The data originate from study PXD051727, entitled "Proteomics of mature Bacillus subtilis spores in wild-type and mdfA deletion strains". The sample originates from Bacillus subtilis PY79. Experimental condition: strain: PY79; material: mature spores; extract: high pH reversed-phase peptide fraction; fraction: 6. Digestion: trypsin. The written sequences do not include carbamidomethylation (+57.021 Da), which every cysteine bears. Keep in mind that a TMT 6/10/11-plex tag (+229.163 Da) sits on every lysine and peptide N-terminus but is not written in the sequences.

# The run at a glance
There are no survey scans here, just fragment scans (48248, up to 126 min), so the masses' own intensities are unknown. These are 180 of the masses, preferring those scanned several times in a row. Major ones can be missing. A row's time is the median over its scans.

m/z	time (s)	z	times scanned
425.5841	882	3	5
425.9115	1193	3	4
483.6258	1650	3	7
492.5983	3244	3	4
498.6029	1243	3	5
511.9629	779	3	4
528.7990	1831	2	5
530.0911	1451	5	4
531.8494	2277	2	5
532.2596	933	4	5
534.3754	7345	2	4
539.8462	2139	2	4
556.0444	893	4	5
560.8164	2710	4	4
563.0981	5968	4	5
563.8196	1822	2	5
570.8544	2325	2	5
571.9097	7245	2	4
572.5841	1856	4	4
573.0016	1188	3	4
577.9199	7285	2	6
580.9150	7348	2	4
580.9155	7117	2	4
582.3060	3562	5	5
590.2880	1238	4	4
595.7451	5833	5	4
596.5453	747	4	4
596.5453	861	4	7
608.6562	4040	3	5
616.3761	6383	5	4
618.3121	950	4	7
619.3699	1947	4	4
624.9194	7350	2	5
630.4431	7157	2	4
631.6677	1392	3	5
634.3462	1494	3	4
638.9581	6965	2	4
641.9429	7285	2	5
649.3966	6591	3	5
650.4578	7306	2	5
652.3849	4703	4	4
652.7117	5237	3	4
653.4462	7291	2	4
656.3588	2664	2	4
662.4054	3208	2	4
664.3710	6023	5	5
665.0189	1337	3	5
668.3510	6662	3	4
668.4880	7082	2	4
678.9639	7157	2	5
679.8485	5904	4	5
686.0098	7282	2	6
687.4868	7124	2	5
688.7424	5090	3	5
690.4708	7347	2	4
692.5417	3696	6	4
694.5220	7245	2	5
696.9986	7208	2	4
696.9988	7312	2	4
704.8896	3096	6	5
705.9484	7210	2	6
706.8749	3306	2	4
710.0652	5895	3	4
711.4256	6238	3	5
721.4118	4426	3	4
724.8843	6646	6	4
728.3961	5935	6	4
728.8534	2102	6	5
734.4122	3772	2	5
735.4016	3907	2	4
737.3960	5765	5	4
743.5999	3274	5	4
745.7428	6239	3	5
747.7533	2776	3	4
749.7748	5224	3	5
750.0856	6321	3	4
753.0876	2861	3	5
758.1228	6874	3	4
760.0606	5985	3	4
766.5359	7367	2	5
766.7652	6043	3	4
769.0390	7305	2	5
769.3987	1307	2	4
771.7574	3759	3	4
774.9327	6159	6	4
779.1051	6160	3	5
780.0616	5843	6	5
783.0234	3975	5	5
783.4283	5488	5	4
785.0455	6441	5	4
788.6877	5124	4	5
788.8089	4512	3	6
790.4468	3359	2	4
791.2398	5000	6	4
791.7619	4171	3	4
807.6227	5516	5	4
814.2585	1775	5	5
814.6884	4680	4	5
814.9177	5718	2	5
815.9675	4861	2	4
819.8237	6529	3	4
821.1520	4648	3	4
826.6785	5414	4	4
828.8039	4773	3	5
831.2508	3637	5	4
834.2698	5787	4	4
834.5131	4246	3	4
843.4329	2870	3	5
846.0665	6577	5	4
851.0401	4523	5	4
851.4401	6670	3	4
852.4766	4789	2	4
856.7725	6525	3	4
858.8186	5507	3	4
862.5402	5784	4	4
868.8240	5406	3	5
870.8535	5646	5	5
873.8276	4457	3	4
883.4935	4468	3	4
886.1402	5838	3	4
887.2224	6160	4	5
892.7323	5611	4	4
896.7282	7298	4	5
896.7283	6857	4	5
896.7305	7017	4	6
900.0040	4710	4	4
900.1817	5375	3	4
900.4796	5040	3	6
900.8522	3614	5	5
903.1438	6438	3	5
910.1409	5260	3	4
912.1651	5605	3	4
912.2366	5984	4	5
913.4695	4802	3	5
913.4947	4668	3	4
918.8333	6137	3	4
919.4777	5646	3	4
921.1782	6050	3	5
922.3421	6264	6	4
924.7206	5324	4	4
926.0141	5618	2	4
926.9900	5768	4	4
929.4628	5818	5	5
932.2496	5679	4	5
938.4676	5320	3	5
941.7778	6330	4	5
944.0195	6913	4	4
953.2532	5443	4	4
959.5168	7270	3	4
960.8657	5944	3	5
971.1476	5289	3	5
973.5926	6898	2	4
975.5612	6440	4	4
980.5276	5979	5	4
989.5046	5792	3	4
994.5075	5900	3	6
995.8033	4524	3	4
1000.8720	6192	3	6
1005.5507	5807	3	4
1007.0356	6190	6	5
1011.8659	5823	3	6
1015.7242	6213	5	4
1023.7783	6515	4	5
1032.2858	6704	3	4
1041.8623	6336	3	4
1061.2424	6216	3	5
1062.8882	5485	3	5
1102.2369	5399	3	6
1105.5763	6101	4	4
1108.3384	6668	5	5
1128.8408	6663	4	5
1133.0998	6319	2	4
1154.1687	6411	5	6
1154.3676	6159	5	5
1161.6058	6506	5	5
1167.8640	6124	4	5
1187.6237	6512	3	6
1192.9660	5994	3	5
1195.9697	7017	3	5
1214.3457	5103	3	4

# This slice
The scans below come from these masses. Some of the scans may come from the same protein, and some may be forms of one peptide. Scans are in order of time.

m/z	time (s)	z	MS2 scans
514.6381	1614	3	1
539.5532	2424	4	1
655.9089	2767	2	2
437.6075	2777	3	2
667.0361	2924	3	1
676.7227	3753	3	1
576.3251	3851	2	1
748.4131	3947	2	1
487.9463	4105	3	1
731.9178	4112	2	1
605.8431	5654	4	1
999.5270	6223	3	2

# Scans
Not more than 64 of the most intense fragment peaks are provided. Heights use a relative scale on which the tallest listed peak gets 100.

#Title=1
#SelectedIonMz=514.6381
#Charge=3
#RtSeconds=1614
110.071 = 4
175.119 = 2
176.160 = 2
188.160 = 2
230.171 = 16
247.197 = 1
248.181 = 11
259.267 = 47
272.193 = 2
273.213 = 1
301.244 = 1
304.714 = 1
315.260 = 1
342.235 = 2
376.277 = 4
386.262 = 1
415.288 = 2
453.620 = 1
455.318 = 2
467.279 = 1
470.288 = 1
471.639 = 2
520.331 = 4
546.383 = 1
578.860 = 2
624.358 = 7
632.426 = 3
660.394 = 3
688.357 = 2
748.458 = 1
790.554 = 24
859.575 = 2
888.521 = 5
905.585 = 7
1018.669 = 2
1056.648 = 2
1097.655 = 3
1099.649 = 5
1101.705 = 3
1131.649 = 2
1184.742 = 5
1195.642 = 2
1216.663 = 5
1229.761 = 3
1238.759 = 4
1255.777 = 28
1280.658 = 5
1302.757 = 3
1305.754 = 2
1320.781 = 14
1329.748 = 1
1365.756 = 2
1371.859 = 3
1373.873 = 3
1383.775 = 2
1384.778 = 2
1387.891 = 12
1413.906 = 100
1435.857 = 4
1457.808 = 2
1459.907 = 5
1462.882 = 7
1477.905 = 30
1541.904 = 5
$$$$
Assignments: 376.277 y1+ +K | 790.554 y3+ +GK | 905.585 y4+ +D | 1018.669 y5+ +I | 1101.705 y6-CH4SO+ | 688.357 b4-CH4SO+ | 1541.904 precursor+ | 230.171 cleaved tag
Top hit: M(+15.99)M(+15.99)IDGKK
Estimated confidence: strong, 90%

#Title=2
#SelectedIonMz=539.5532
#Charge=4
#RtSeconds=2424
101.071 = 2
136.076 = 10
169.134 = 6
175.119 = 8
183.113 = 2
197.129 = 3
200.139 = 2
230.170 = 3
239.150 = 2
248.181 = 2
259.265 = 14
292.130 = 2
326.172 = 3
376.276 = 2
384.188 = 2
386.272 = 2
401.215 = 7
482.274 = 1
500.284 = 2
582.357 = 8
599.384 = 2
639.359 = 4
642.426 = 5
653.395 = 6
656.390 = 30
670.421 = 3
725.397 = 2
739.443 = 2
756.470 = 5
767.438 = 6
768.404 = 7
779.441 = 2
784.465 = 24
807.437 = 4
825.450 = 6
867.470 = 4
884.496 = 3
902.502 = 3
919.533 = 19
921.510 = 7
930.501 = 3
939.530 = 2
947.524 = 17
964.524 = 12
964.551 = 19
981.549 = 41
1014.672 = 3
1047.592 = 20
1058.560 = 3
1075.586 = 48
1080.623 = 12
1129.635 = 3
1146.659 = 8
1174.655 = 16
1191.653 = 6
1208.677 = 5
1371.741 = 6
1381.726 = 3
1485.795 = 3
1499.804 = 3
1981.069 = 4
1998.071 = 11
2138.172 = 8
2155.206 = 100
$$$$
Assignments: 175.119 y1+ +R | 401.215 y3+ +PE | 656.390 y5+ +VR | 884.496 y7+ +VE | 981.549 y8+ +P | 1080.623 y9+ +V | 1208.677 y10+ +Q | 1371.741 y11+ +Y | 1485.795 y12+ +N | 386.272 b1+ +R | 599.384 b4+ +VGG | 670.421 b5+ +A | 784.465 b6+ +N | 947.524 b7+ +Y | 1075.586 b8+ +Q | 1174.655 b9+ +V | 1981.069 b16+ | 384.188 y3-NH3+ | 639.359 y5-NH3+ | 768.404 y6-NH3+ | 867.470 y7-NH3+ | 964.524 y8-NH3+ | 482.274 y8-H2O++ | 1191.653 y10-NH3+ | 582.357 b4-NH3+ | 653.395 b5-NH3+ | 767.438 b6-NH3+ | 930.501 b7-NH3+ | 1058.560 b8-NH3+ | 642.426 a5+ | 756.470 a6+ | 919.533 a7+ | 1047.592 a8+ | 1146.659 a9+ | 2155.206 precursor+ | 169.134 internal VP-CO | 197.129 internal VP | 292.130 internal YQ | 326.172 internal PVE | 101.071 imm Q | 136.076 imm Y | 230.170 cleaved tag
Top hit: RVGGANYQVPVEVRPER
Estimated confidence: very strong, 99%

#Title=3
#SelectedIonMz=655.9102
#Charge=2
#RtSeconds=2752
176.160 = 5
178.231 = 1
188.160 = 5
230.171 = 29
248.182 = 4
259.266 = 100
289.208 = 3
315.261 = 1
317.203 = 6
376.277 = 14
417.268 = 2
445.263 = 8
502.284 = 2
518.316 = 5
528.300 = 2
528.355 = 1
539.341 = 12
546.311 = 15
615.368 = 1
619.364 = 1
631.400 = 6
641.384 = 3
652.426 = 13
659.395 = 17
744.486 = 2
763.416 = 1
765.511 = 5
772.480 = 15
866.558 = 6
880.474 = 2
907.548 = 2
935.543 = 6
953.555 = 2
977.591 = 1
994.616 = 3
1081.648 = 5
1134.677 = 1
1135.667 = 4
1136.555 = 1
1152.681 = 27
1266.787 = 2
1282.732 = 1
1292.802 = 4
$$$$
Assignments: 376.277 y1+ +K | 539.341 y2+ +Y | 652.426 y3+ +L | 765.511 y4+ +I | 866.558 y5+ +T | 994.616 y6+ +Q | 317.203 b1+ +S | 445.263 b2+ +Q | 546.311 b3+ +T | 659.395 b4+ +I | 772.480 b5+ +L | 935.543 b6+ +Y | 977.591 y6-NH3+ | 528.300 b3-H2O+ | 641.384 b4-H2O+ | 289.208 a1+ | 417.268 a2+ | 518.316 a3+ | 631.400 a4+ | 744.486 a5+ | 907.548 a6+ | 230.171 cleaved tag
Top hit: SQTILYK
Estimated confidence: very strong, 99%

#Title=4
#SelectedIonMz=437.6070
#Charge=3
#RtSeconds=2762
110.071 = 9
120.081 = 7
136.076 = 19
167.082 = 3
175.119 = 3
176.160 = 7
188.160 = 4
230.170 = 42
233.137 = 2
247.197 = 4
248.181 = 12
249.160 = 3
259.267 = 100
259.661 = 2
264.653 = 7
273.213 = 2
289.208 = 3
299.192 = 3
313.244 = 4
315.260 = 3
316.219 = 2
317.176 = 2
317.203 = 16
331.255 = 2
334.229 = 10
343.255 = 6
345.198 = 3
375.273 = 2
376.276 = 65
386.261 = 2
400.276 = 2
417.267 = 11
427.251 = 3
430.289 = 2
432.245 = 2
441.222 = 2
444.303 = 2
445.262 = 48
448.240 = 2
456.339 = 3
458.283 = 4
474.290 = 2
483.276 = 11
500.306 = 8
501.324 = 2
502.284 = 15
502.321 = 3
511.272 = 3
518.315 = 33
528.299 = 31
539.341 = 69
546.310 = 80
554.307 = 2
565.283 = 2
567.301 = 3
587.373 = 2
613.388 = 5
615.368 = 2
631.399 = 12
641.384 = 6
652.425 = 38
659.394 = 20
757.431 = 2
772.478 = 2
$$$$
The same neutral mass as scan 3, in a different charge state and at about the same time. Recurring here: that scan's b1+, b2+, b3+, b4+, b5+, y1+, y2+ and y3+.
Assignments: 376.276 y1+ +K | 539.341 y2+ +Y | 652.425 y3+ +L | 317.203 b1+ +S | 445.262 b2+ +Q | 546.310 b3+ +T | 659.394 b4+ +I | 772.478 b5+ +L | 427.251 b2-H2O+ | 528.299 b3-H2O+ | 641.384 b4-H2O+ | 289.208 a1+ | 417.267 a2+ | 518.315 a3+ | 631.399 a4+ | 136.076 imm Y | 230.170 cleaved tag
Top hit: SQTILYK
Estimated confidence: very strong, 99%

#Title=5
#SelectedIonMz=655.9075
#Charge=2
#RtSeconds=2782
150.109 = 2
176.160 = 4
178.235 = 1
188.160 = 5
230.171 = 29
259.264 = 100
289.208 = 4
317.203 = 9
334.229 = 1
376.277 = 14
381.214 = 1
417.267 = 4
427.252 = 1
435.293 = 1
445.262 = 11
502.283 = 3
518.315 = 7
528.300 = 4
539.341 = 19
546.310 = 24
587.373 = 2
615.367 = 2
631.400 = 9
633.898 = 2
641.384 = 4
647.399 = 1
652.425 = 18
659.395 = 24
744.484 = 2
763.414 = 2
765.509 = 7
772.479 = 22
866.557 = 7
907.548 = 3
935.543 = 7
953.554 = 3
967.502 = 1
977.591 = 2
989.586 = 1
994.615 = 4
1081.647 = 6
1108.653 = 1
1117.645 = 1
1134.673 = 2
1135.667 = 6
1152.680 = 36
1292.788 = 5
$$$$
Same neutral mass as scan 4, in a different charge state and at about the same time. The peaks in common include scan 4's b1+, b2+, b3+, b4+, b5+, y1+, y2+ and y3+.
Assignments: 376.277 y1+ +K | 539.341 y2+ +Y | 652.425 y3+ +L | 765.509 y4+ +I | 866.557 y5+ +T | 994.615 y6+ +Q | 317.203 b1+ +S | 445.262 b2+ +Q | 546.310 b3+ +T | 659.395 b4+ +I | 772.479 b5+ +L | 935.543 b6+ +Y | 977.591 y6-NH3+ | 427.252 b2-H2O+ | 528.300 b3-H2O+ | 641.384 b4-H2O+ | 289.208 a1+ | 417.267 a2+ | 518.315 a3+ | 631.400 a4+ | 744.484 a5+ | 907.548 a6+ | 647.399 precursor-NH3++ | 230.171 cleaved tag
Top hit: SQTILYK
Estimated confidence: very strong, 99%

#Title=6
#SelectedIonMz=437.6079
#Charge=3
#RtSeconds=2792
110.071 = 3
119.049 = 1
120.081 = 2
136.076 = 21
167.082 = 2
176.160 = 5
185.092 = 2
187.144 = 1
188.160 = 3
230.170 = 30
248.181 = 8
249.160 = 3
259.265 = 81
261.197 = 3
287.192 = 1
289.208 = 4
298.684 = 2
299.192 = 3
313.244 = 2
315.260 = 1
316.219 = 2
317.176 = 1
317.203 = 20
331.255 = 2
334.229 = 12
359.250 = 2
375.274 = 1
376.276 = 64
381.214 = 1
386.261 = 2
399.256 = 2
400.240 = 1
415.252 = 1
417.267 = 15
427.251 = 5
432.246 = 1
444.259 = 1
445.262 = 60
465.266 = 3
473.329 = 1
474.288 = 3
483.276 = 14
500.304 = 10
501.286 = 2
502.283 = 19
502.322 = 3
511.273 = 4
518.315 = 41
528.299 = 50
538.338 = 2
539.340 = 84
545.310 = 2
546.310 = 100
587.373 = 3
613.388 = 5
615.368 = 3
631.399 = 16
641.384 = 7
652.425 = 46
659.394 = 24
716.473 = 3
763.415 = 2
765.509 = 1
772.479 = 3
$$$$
The same neutral mass as scan 5, at another charge and at about the same time. Shared peaks include that scan's b2+, b3+, b4+, b5+, y1+, y2+, y3+ and y4+.
Assignments: 376.276 y1+ +K | 539.340 y2+ +Y | 652.425 y3+ +L | 765.509 y4+ +I | 317.203 b1+ +S | 445.262 b2+ +Q | 546.310 b3+ +T | 659.394 b4+ +I | 772.479 b5+ +L | 359.250 y1-NH3+ | 427.251 b2-H2O+ | 528.299 b3-H2O+ | 641.384 b4-H2O+ | 289.208 a1+ | 417.267 a2+ | 518.315 a3+ | 631.399 a4+ | 136.076 imm Y | 230.170 cleaved tag
Top hit: SQTILYK
Estimated confidence: very strong, 99%

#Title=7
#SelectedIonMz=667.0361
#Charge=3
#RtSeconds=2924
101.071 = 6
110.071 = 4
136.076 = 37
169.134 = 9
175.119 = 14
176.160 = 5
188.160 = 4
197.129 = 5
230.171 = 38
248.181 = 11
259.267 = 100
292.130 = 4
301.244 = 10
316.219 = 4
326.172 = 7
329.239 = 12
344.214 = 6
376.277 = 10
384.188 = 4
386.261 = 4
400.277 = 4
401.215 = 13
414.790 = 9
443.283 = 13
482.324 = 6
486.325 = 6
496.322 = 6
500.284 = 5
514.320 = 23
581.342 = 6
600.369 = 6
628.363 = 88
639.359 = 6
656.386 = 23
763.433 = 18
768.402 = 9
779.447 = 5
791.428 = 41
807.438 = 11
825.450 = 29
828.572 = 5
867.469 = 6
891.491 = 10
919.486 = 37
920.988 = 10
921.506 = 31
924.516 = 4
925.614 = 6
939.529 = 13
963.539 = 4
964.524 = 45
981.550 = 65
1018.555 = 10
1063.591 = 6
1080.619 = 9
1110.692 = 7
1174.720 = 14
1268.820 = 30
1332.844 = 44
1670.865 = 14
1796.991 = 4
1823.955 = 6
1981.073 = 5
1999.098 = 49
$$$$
Compared with scan 2, this peptide measures about 156.10 Da lighter. The peaks in common include scan 2's y1+, y3+, y5+, y8+ and y9+. Moved by the same mass: that scan's b4+ to 443.283 (b3+ here), b5+ to 514.320 (b4+ here), b6+ to 628.363 (b5+ here), b7+ to 791.428 (b6+ here), b8+ to 919.486 (b7+ here).
Assignments: 175.119 y1+ +R | 401.215 y3+ +PE | 656.386 y5+ +VR | 981.550 y8+ +PVE | 1080.619 y9+ +V | 1670.865 y15+ | 329.239 b1+ +V | 386.261 b2+ +G | 443.283 b3+ +G | 514.320 b4+ +A | 628.363 b5+ +N | 791.428 b6+ +Y | 919.486 b7+ +Q | 1018.555 b8+ +V | 384.188 y3-NH3+ | 639.359 y5-NH3+ | 768.402 y6-NH3+ | 867.469 y7-NH3+ | 963.539 y8-H2O+ | 964.524 y8-NH3+ | 1063.591 y9-NH3+ | 301.244 a1+ | 486.325 a4+ | 600.369 a5+ | 763.433 a6+ | 891.491 a7+ | 1999.098 precursor+ | 169.134 internal VP-CO | 197.129 internal VP | 292.130 internal YQ | 326.172 internal PVE | 581.342 internal PVEVR | 101.071 imm Q | 136.076 imm Y | 230.171 cleaved tag
Top hit: VGGANYQVPVEVRPER
Estimated confidence: very strong, 99%

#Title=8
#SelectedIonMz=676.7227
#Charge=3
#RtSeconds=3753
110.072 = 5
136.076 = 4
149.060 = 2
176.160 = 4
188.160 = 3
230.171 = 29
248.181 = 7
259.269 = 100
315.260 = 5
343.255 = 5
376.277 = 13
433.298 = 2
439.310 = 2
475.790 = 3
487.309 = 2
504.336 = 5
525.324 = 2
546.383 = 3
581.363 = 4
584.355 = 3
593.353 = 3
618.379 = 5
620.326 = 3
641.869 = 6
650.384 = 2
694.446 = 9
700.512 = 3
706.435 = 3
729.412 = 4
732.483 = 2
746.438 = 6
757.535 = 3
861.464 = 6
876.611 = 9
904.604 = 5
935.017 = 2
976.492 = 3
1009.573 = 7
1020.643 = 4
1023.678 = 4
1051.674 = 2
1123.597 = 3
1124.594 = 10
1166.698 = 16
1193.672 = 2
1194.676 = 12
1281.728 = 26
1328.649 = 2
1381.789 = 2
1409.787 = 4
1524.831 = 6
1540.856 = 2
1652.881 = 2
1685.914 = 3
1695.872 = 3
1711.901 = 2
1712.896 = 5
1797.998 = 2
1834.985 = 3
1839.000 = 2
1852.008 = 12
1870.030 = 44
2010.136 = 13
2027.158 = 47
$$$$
Assignments: 376.277 y1+ +K | 504.336 y2+ +Q | 618.379 y3+ +N | 746.438 y4+ +Q | 861.464 y5+ +D | 976.492 y6+ +D | 343.255 b1+ +L | 700.512 b2+ +K | 757.535 b3+ +G | 904.604 b4+ +F | 1051.674 b5+ +F | 1166.698 b6+ +D | 1281.728 b7+ +D | 1409.787 b8+ +Q | 487.309 y2-NH3+ | 729.412 y4-NH3+ | 315.260 a1+ | 876.611 a4+ | 1023.678 a5+ | 1381.789 a8+ | 2027.158 precursor+ | 230.171 cleaved tag
Top hit: LKGFFDDQNQK at M+1
Estimated confidence: very strong, 99%

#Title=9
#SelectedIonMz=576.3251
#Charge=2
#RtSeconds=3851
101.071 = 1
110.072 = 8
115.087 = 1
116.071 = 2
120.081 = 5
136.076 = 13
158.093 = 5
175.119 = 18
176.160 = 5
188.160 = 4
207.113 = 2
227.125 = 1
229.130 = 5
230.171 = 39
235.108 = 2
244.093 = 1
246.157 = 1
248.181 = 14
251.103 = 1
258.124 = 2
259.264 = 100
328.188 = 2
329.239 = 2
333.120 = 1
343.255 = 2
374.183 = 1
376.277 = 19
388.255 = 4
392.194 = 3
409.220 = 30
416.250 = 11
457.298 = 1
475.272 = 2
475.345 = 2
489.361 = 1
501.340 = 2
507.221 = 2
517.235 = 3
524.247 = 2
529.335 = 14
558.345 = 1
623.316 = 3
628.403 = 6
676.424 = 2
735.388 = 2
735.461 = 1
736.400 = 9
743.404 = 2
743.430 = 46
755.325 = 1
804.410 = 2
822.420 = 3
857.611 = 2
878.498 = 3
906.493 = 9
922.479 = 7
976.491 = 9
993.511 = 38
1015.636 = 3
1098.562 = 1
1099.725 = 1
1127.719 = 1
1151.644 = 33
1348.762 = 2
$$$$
Assignments: 175.119 y1+ +R | 246.157 y2+ +A | 409.220 y3+ +Y | 524.247 y4+ +N(+0.98) | 623.316 y5+ +V | 736.400 y6+ +L | 416.250 b1+ +W | 529.335 b2+ +L | 628.403 b3+ +V | 743.430 b4+ +N(+0.98) | 906.493 b5+ +Y | 158.093 y1-NH3+ | 229.130 y2-NH3+ | 392.194 y3-NH3+ | 507.221 y4-NH3+ | 388.255 a1+ | 501.340 a2+ | 878.498 a5+ | 1151.644 precursor+ | 328.188 internal LVN(+0.98) | 136.076 imm Y | 230.171 cleaved tag
Top hit: WLVN(+0.98)YAR
Estimated confidence: very strong, 99%

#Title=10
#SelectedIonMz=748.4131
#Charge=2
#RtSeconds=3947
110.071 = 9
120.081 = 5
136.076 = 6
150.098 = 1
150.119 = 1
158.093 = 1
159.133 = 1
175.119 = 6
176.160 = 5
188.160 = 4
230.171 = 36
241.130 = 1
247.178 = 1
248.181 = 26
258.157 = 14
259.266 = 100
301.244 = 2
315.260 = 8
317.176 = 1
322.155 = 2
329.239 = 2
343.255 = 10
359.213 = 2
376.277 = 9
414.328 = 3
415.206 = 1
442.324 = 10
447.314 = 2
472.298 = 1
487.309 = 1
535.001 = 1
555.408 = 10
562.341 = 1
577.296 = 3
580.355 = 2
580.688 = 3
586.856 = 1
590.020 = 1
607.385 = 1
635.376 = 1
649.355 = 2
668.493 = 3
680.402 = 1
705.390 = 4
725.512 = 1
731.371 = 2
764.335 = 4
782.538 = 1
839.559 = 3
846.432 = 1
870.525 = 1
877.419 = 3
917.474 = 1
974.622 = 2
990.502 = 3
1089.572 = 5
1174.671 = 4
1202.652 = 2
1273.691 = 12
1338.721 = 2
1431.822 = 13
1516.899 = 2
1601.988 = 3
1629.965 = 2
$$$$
Assignments: 175.119 y1+ +R | 322.155 y2+ +M(+15.99) | 343.255 b1+ +L | 442.324 b2+ +V | 555.408 b3+ +L | 668.493 b4+ +I | 725.512 b5+ +G | 782.538 b6+ +G | 839.559 b7+ +G | 1174.671 b10+ +YGN(+0.98) | 158.093 y1-NH3+ | 258.157 y2-CH4SO+ | 764.335 y8-CH4SO+ | 877.419 y9-CH4SO+ | 990.502 y10-CH4SO+ | 1089.572 y11-CH4SO+ | 315.260 a1+ | 414.328 a2+ | 136.076 imm Y | 230.171 cleaved tag
Top hit: LVLIGGGYGN(+0.98)M(+15.99)R
Estimated confidence: strong, 90%

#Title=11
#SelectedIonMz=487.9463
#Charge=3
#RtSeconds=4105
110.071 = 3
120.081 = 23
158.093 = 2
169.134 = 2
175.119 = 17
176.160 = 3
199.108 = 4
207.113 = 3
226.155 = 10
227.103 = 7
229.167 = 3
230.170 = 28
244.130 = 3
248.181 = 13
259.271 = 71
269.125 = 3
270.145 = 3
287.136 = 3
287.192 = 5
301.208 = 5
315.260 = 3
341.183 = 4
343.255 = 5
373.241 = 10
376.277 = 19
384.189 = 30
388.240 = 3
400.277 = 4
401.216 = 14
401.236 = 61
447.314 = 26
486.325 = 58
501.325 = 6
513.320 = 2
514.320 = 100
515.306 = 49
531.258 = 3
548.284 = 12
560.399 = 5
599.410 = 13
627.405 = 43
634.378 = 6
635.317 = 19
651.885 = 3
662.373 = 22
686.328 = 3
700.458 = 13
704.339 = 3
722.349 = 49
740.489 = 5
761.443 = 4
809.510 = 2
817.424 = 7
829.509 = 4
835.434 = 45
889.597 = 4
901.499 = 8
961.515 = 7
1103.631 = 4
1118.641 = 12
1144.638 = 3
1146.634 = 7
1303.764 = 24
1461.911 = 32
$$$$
Assignments: 175.119 y1+ +R | 401.216 y3+ +PE | 548.284 y4+ +F | 635.317 y5+ +S | 722.349 y6+ +S | 835.434 y7+ +L | 287.192 b1+ +G | 401.236 b2+ +N | 514.320 b3+ +L | 627.405 b4+ +I | 740.489 b5+ +L | 158.093 y1-NH3+ | 287.136 y2-NH3+ | 384.189 y3-NH3+ | 531.258 y4-NH3+ | 704.339 y6-H2O+ | 817.424 y7-H2O+ | 809.510 b6-H2O+ | 373.241 a2+ | 486.325 a3+ | 599.410 a4+ | 199.108 internal PE-CO | 227.103 internal PE | 120.081 imm F | 230.170 cleaved tag
Top hit: GNLILSSFPER
Estimated confidence: very strong, 99%

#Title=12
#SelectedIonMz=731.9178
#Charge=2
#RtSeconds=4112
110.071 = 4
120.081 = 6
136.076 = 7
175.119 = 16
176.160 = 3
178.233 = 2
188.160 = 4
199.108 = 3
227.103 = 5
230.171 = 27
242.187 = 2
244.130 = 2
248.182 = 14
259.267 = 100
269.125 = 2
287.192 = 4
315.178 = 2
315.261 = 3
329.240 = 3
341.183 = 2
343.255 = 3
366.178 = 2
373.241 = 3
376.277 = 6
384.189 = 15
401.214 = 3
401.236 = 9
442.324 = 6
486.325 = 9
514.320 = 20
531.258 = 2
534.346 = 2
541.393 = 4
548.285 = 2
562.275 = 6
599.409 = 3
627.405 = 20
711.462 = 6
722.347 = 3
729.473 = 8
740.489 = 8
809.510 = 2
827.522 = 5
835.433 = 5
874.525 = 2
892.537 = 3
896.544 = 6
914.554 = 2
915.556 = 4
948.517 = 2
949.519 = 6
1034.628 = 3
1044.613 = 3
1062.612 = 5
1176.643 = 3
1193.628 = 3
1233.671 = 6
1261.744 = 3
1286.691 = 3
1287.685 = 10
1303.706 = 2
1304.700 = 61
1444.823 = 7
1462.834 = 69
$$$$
Assignments: 175.119 y1+ +R | 401.214 y3+ +PE | 548.285 y4+ +F | 722.347 y6+ +SS | 835.433 y7+ +L | 948.517 y8+ +I | 287.192 b1+ +G | 401.236 b2+ +N | 514.320 b3+ +L | 627.405 b4+ +I | 740.489 b5+ +L | 827.522 b6+ +S | 914.554 b7+ +S | 384.189 y3-NH3+ | 531.258 y4-NH3+ | 809.510 b6-H2O+ | 896.544 b7-H2O+ | 373.241 a2+ | 486.325 a3+ | 599.409 a4+ | 120.081 imm F | 230.171 cleaved tag | 915.556 b7+ isotope | 949.519 y8+ isotope
Top hit: GNLILSSFPER at M+1
Estimated confidence: very strong, 99%

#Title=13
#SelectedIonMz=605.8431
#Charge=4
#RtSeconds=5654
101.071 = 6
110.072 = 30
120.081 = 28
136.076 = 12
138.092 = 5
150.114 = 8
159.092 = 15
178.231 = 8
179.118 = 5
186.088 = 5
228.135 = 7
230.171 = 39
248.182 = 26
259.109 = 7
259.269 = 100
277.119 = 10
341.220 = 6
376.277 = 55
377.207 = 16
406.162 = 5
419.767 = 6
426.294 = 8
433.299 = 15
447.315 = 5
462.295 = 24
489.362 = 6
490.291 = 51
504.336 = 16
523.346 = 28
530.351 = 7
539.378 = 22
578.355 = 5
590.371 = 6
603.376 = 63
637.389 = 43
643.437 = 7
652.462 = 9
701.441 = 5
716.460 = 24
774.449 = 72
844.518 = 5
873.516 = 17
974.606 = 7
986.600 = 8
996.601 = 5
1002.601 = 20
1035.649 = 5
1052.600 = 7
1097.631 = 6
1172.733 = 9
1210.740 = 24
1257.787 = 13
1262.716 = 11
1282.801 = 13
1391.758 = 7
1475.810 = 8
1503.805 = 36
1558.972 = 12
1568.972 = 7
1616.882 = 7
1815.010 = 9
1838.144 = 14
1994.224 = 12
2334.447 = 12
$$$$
Assignments: 376.277 y1+ +K | 523.346 y2+ +F | 637.389 y3+ +N | 774.449 y4+ +H | 873.516 y5+ +V | 986.600 y6+ +L | 1262.716 y8+ +FE | 1391.758 y9+ +E | 377.207 b1+ +M(+15.99) | 490.291 b2+ +I | 603.376 b3+ +L | 716.460 b4+ +I | 844.518 b5+ +Q | 1097.631 y7-H2O+ | 426.294 b2-CH4SO+ | 539.378 b3-CH4SO+ | 652.462 b4-CH4SO+ | 462.295 a2+ | 186.088 internal NA | 259.109 internal EF-H2O | 277.119 internal EF | 406.162 internal EFE | 101.071 imm Q | 110.072 imm H | 120.081 imm F | 230.171 cleaved tag
Top hit: M(+15.99)ILIQNAEFELVHNFK
Estimated confidence: very strong, 99%

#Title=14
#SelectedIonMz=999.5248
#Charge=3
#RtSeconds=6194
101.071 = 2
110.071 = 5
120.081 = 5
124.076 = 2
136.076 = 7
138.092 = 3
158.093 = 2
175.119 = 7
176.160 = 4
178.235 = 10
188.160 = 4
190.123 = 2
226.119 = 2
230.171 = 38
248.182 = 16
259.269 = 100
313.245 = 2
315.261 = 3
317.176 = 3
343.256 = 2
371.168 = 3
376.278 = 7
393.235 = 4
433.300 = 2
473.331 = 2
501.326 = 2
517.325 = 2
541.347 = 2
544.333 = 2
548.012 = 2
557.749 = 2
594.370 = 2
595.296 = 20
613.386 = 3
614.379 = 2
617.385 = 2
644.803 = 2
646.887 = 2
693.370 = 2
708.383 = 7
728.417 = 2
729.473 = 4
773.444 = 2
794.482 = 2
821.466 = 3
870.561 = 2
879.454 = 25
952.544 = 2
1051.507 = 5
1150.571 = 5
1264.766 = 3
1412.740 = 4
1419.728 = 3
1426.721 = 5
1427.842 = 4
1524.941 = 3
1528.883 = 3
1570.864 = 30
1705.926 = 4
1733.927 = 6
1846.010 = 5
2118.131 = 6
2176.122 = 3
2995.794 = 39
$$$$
Assignments: 175.119 y1+ +R | 693.370 y6+ | 879.454 y7+ +W | 1051.507 y9+ +GD | 1150.571 y10+ +V | 1426.721 y12+ +YI | 2176.122 y16+ | 393.235 b1+ +Y | 595.296 b3+ +SD | 708.383 b4+ +I | 821.466 b5+ +L | 646.887 b7++ +NK | 728.417 b8++ +Y | 1570.864 b9+ +D | 1733.927 b10+ +Y | 2118.131 b14+ | 158.093 y1-NH3+ | 1705.926 a10+ | 101.071 imm Q | 136.076 imm Y | 230.171 cleaved tag
Top hit: YSDILNKYDYIVGDWGYGQLR
Estimated confidence: very strong, 99%

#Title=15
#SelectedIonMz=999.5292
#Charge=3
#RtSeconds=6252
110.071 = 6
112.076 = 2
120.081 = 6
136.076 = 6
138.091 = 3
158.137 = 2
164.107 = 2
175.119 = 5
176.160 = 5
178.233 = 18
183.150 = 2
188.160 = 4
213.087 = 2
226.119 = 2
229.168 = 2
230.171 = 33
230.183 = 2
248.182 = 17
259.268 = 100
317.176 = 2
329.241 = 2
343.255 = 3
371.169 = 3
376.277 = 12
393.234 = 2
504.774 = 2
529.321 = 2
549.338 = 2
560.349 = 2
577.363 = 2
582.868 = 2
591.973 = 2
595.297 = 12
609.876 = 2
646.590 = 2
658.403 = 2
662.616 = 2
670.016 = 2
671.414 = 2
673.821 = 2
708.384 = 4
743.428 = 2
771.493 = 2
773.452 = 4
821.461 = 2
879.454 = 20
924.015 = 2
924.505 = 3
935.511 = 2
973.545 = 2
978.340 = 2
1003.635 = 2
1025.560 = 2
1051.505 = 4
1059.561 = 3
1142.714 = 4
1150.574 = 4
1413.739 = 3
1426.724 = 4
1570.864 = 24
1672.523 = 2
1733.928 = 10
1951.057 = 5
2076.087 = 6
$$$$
The same precursor as scan 14. The peaks in common include scan 14's b5+, b9+, b10+, y1+, y7+, y9+, y10+ and y12+.
Assignments: 175.119 y1+ +R | 879.454 y7+ | 1051.505 y9+ +GD | 1150.574 y10+ +V | 1426.724 y12+ +YI | 393.234 b1+ +Y | 595.297 b3+ +SD | 708.384 b4+ +I | 821.461 b5+ +L | 935.511 b6+ +N | 1570.864 b9+ +KYD | 1733.928 b10+ +Y | 924.015 b11++ +I | 973.545 b12++ +V | 1059.561 b14++ +GD | 136.076 imm Y | 230.171 cleaved tag
Top hit: YSDILNKYDYIVGDWGYGQLR
Estimated confidence: strong, 90%

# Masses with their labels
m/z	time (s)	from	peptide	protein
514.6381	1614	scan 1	M(+15.99)M(+15.99)IDGKK	rpsG
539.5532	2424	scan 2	RVGGANYQVPVEVRPER	rpsG
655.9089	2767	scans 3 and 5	SQTILYK	rpsG
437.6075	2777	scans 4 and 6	SQTILYK	rpsG
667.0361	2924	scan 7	VGGANYQVPVEVRPER	rpsG
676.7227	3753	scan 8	LKGFFDDQNQK at M+1	yutD
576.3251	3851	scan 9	WLVN(+0.98)YAR	rpsG
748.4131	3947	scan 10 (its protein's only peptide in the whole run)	LVLIGGGYGN(+0.98)M(+15.99)R	yutJ (rests on one peptide)
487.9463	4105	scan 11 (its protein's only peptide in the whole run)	GNLILSSFPER	yutJ (rests on one peptide)
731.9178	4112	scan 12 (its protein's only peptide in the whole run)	GNLILSSFPER at M+1	yutJ (rests on one peptide)
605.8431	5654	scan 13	M(+15.99)ILIQNAEFELVHNFK	yutD
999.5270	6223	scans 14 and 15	YSDILNKYDYIVGDWGYGQLR	yutD

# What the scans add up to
- Scans 1, 2, 3, 4, 5, 6, 7 and 9: 5 peptides of Small ribosomal subunit protein uS7 (rpsG, P21469). These scans cover residues 30-36, 39-45, 79-95 and 103-109 of its 156 residues.
- Scans 8, 13, 14 and 15: 3 peptides of Putative antitoxin YutD (yutD, O32127). These scans cover residues 1-16 and 28-59 of its 91 residues.
- Scans 10, 11 and 12: 2 peptides of NADH dehydrogenase-like protein YutJ (yutJ, O32117). These scans cover residues 4-15 and 175-185 of its 355 residues.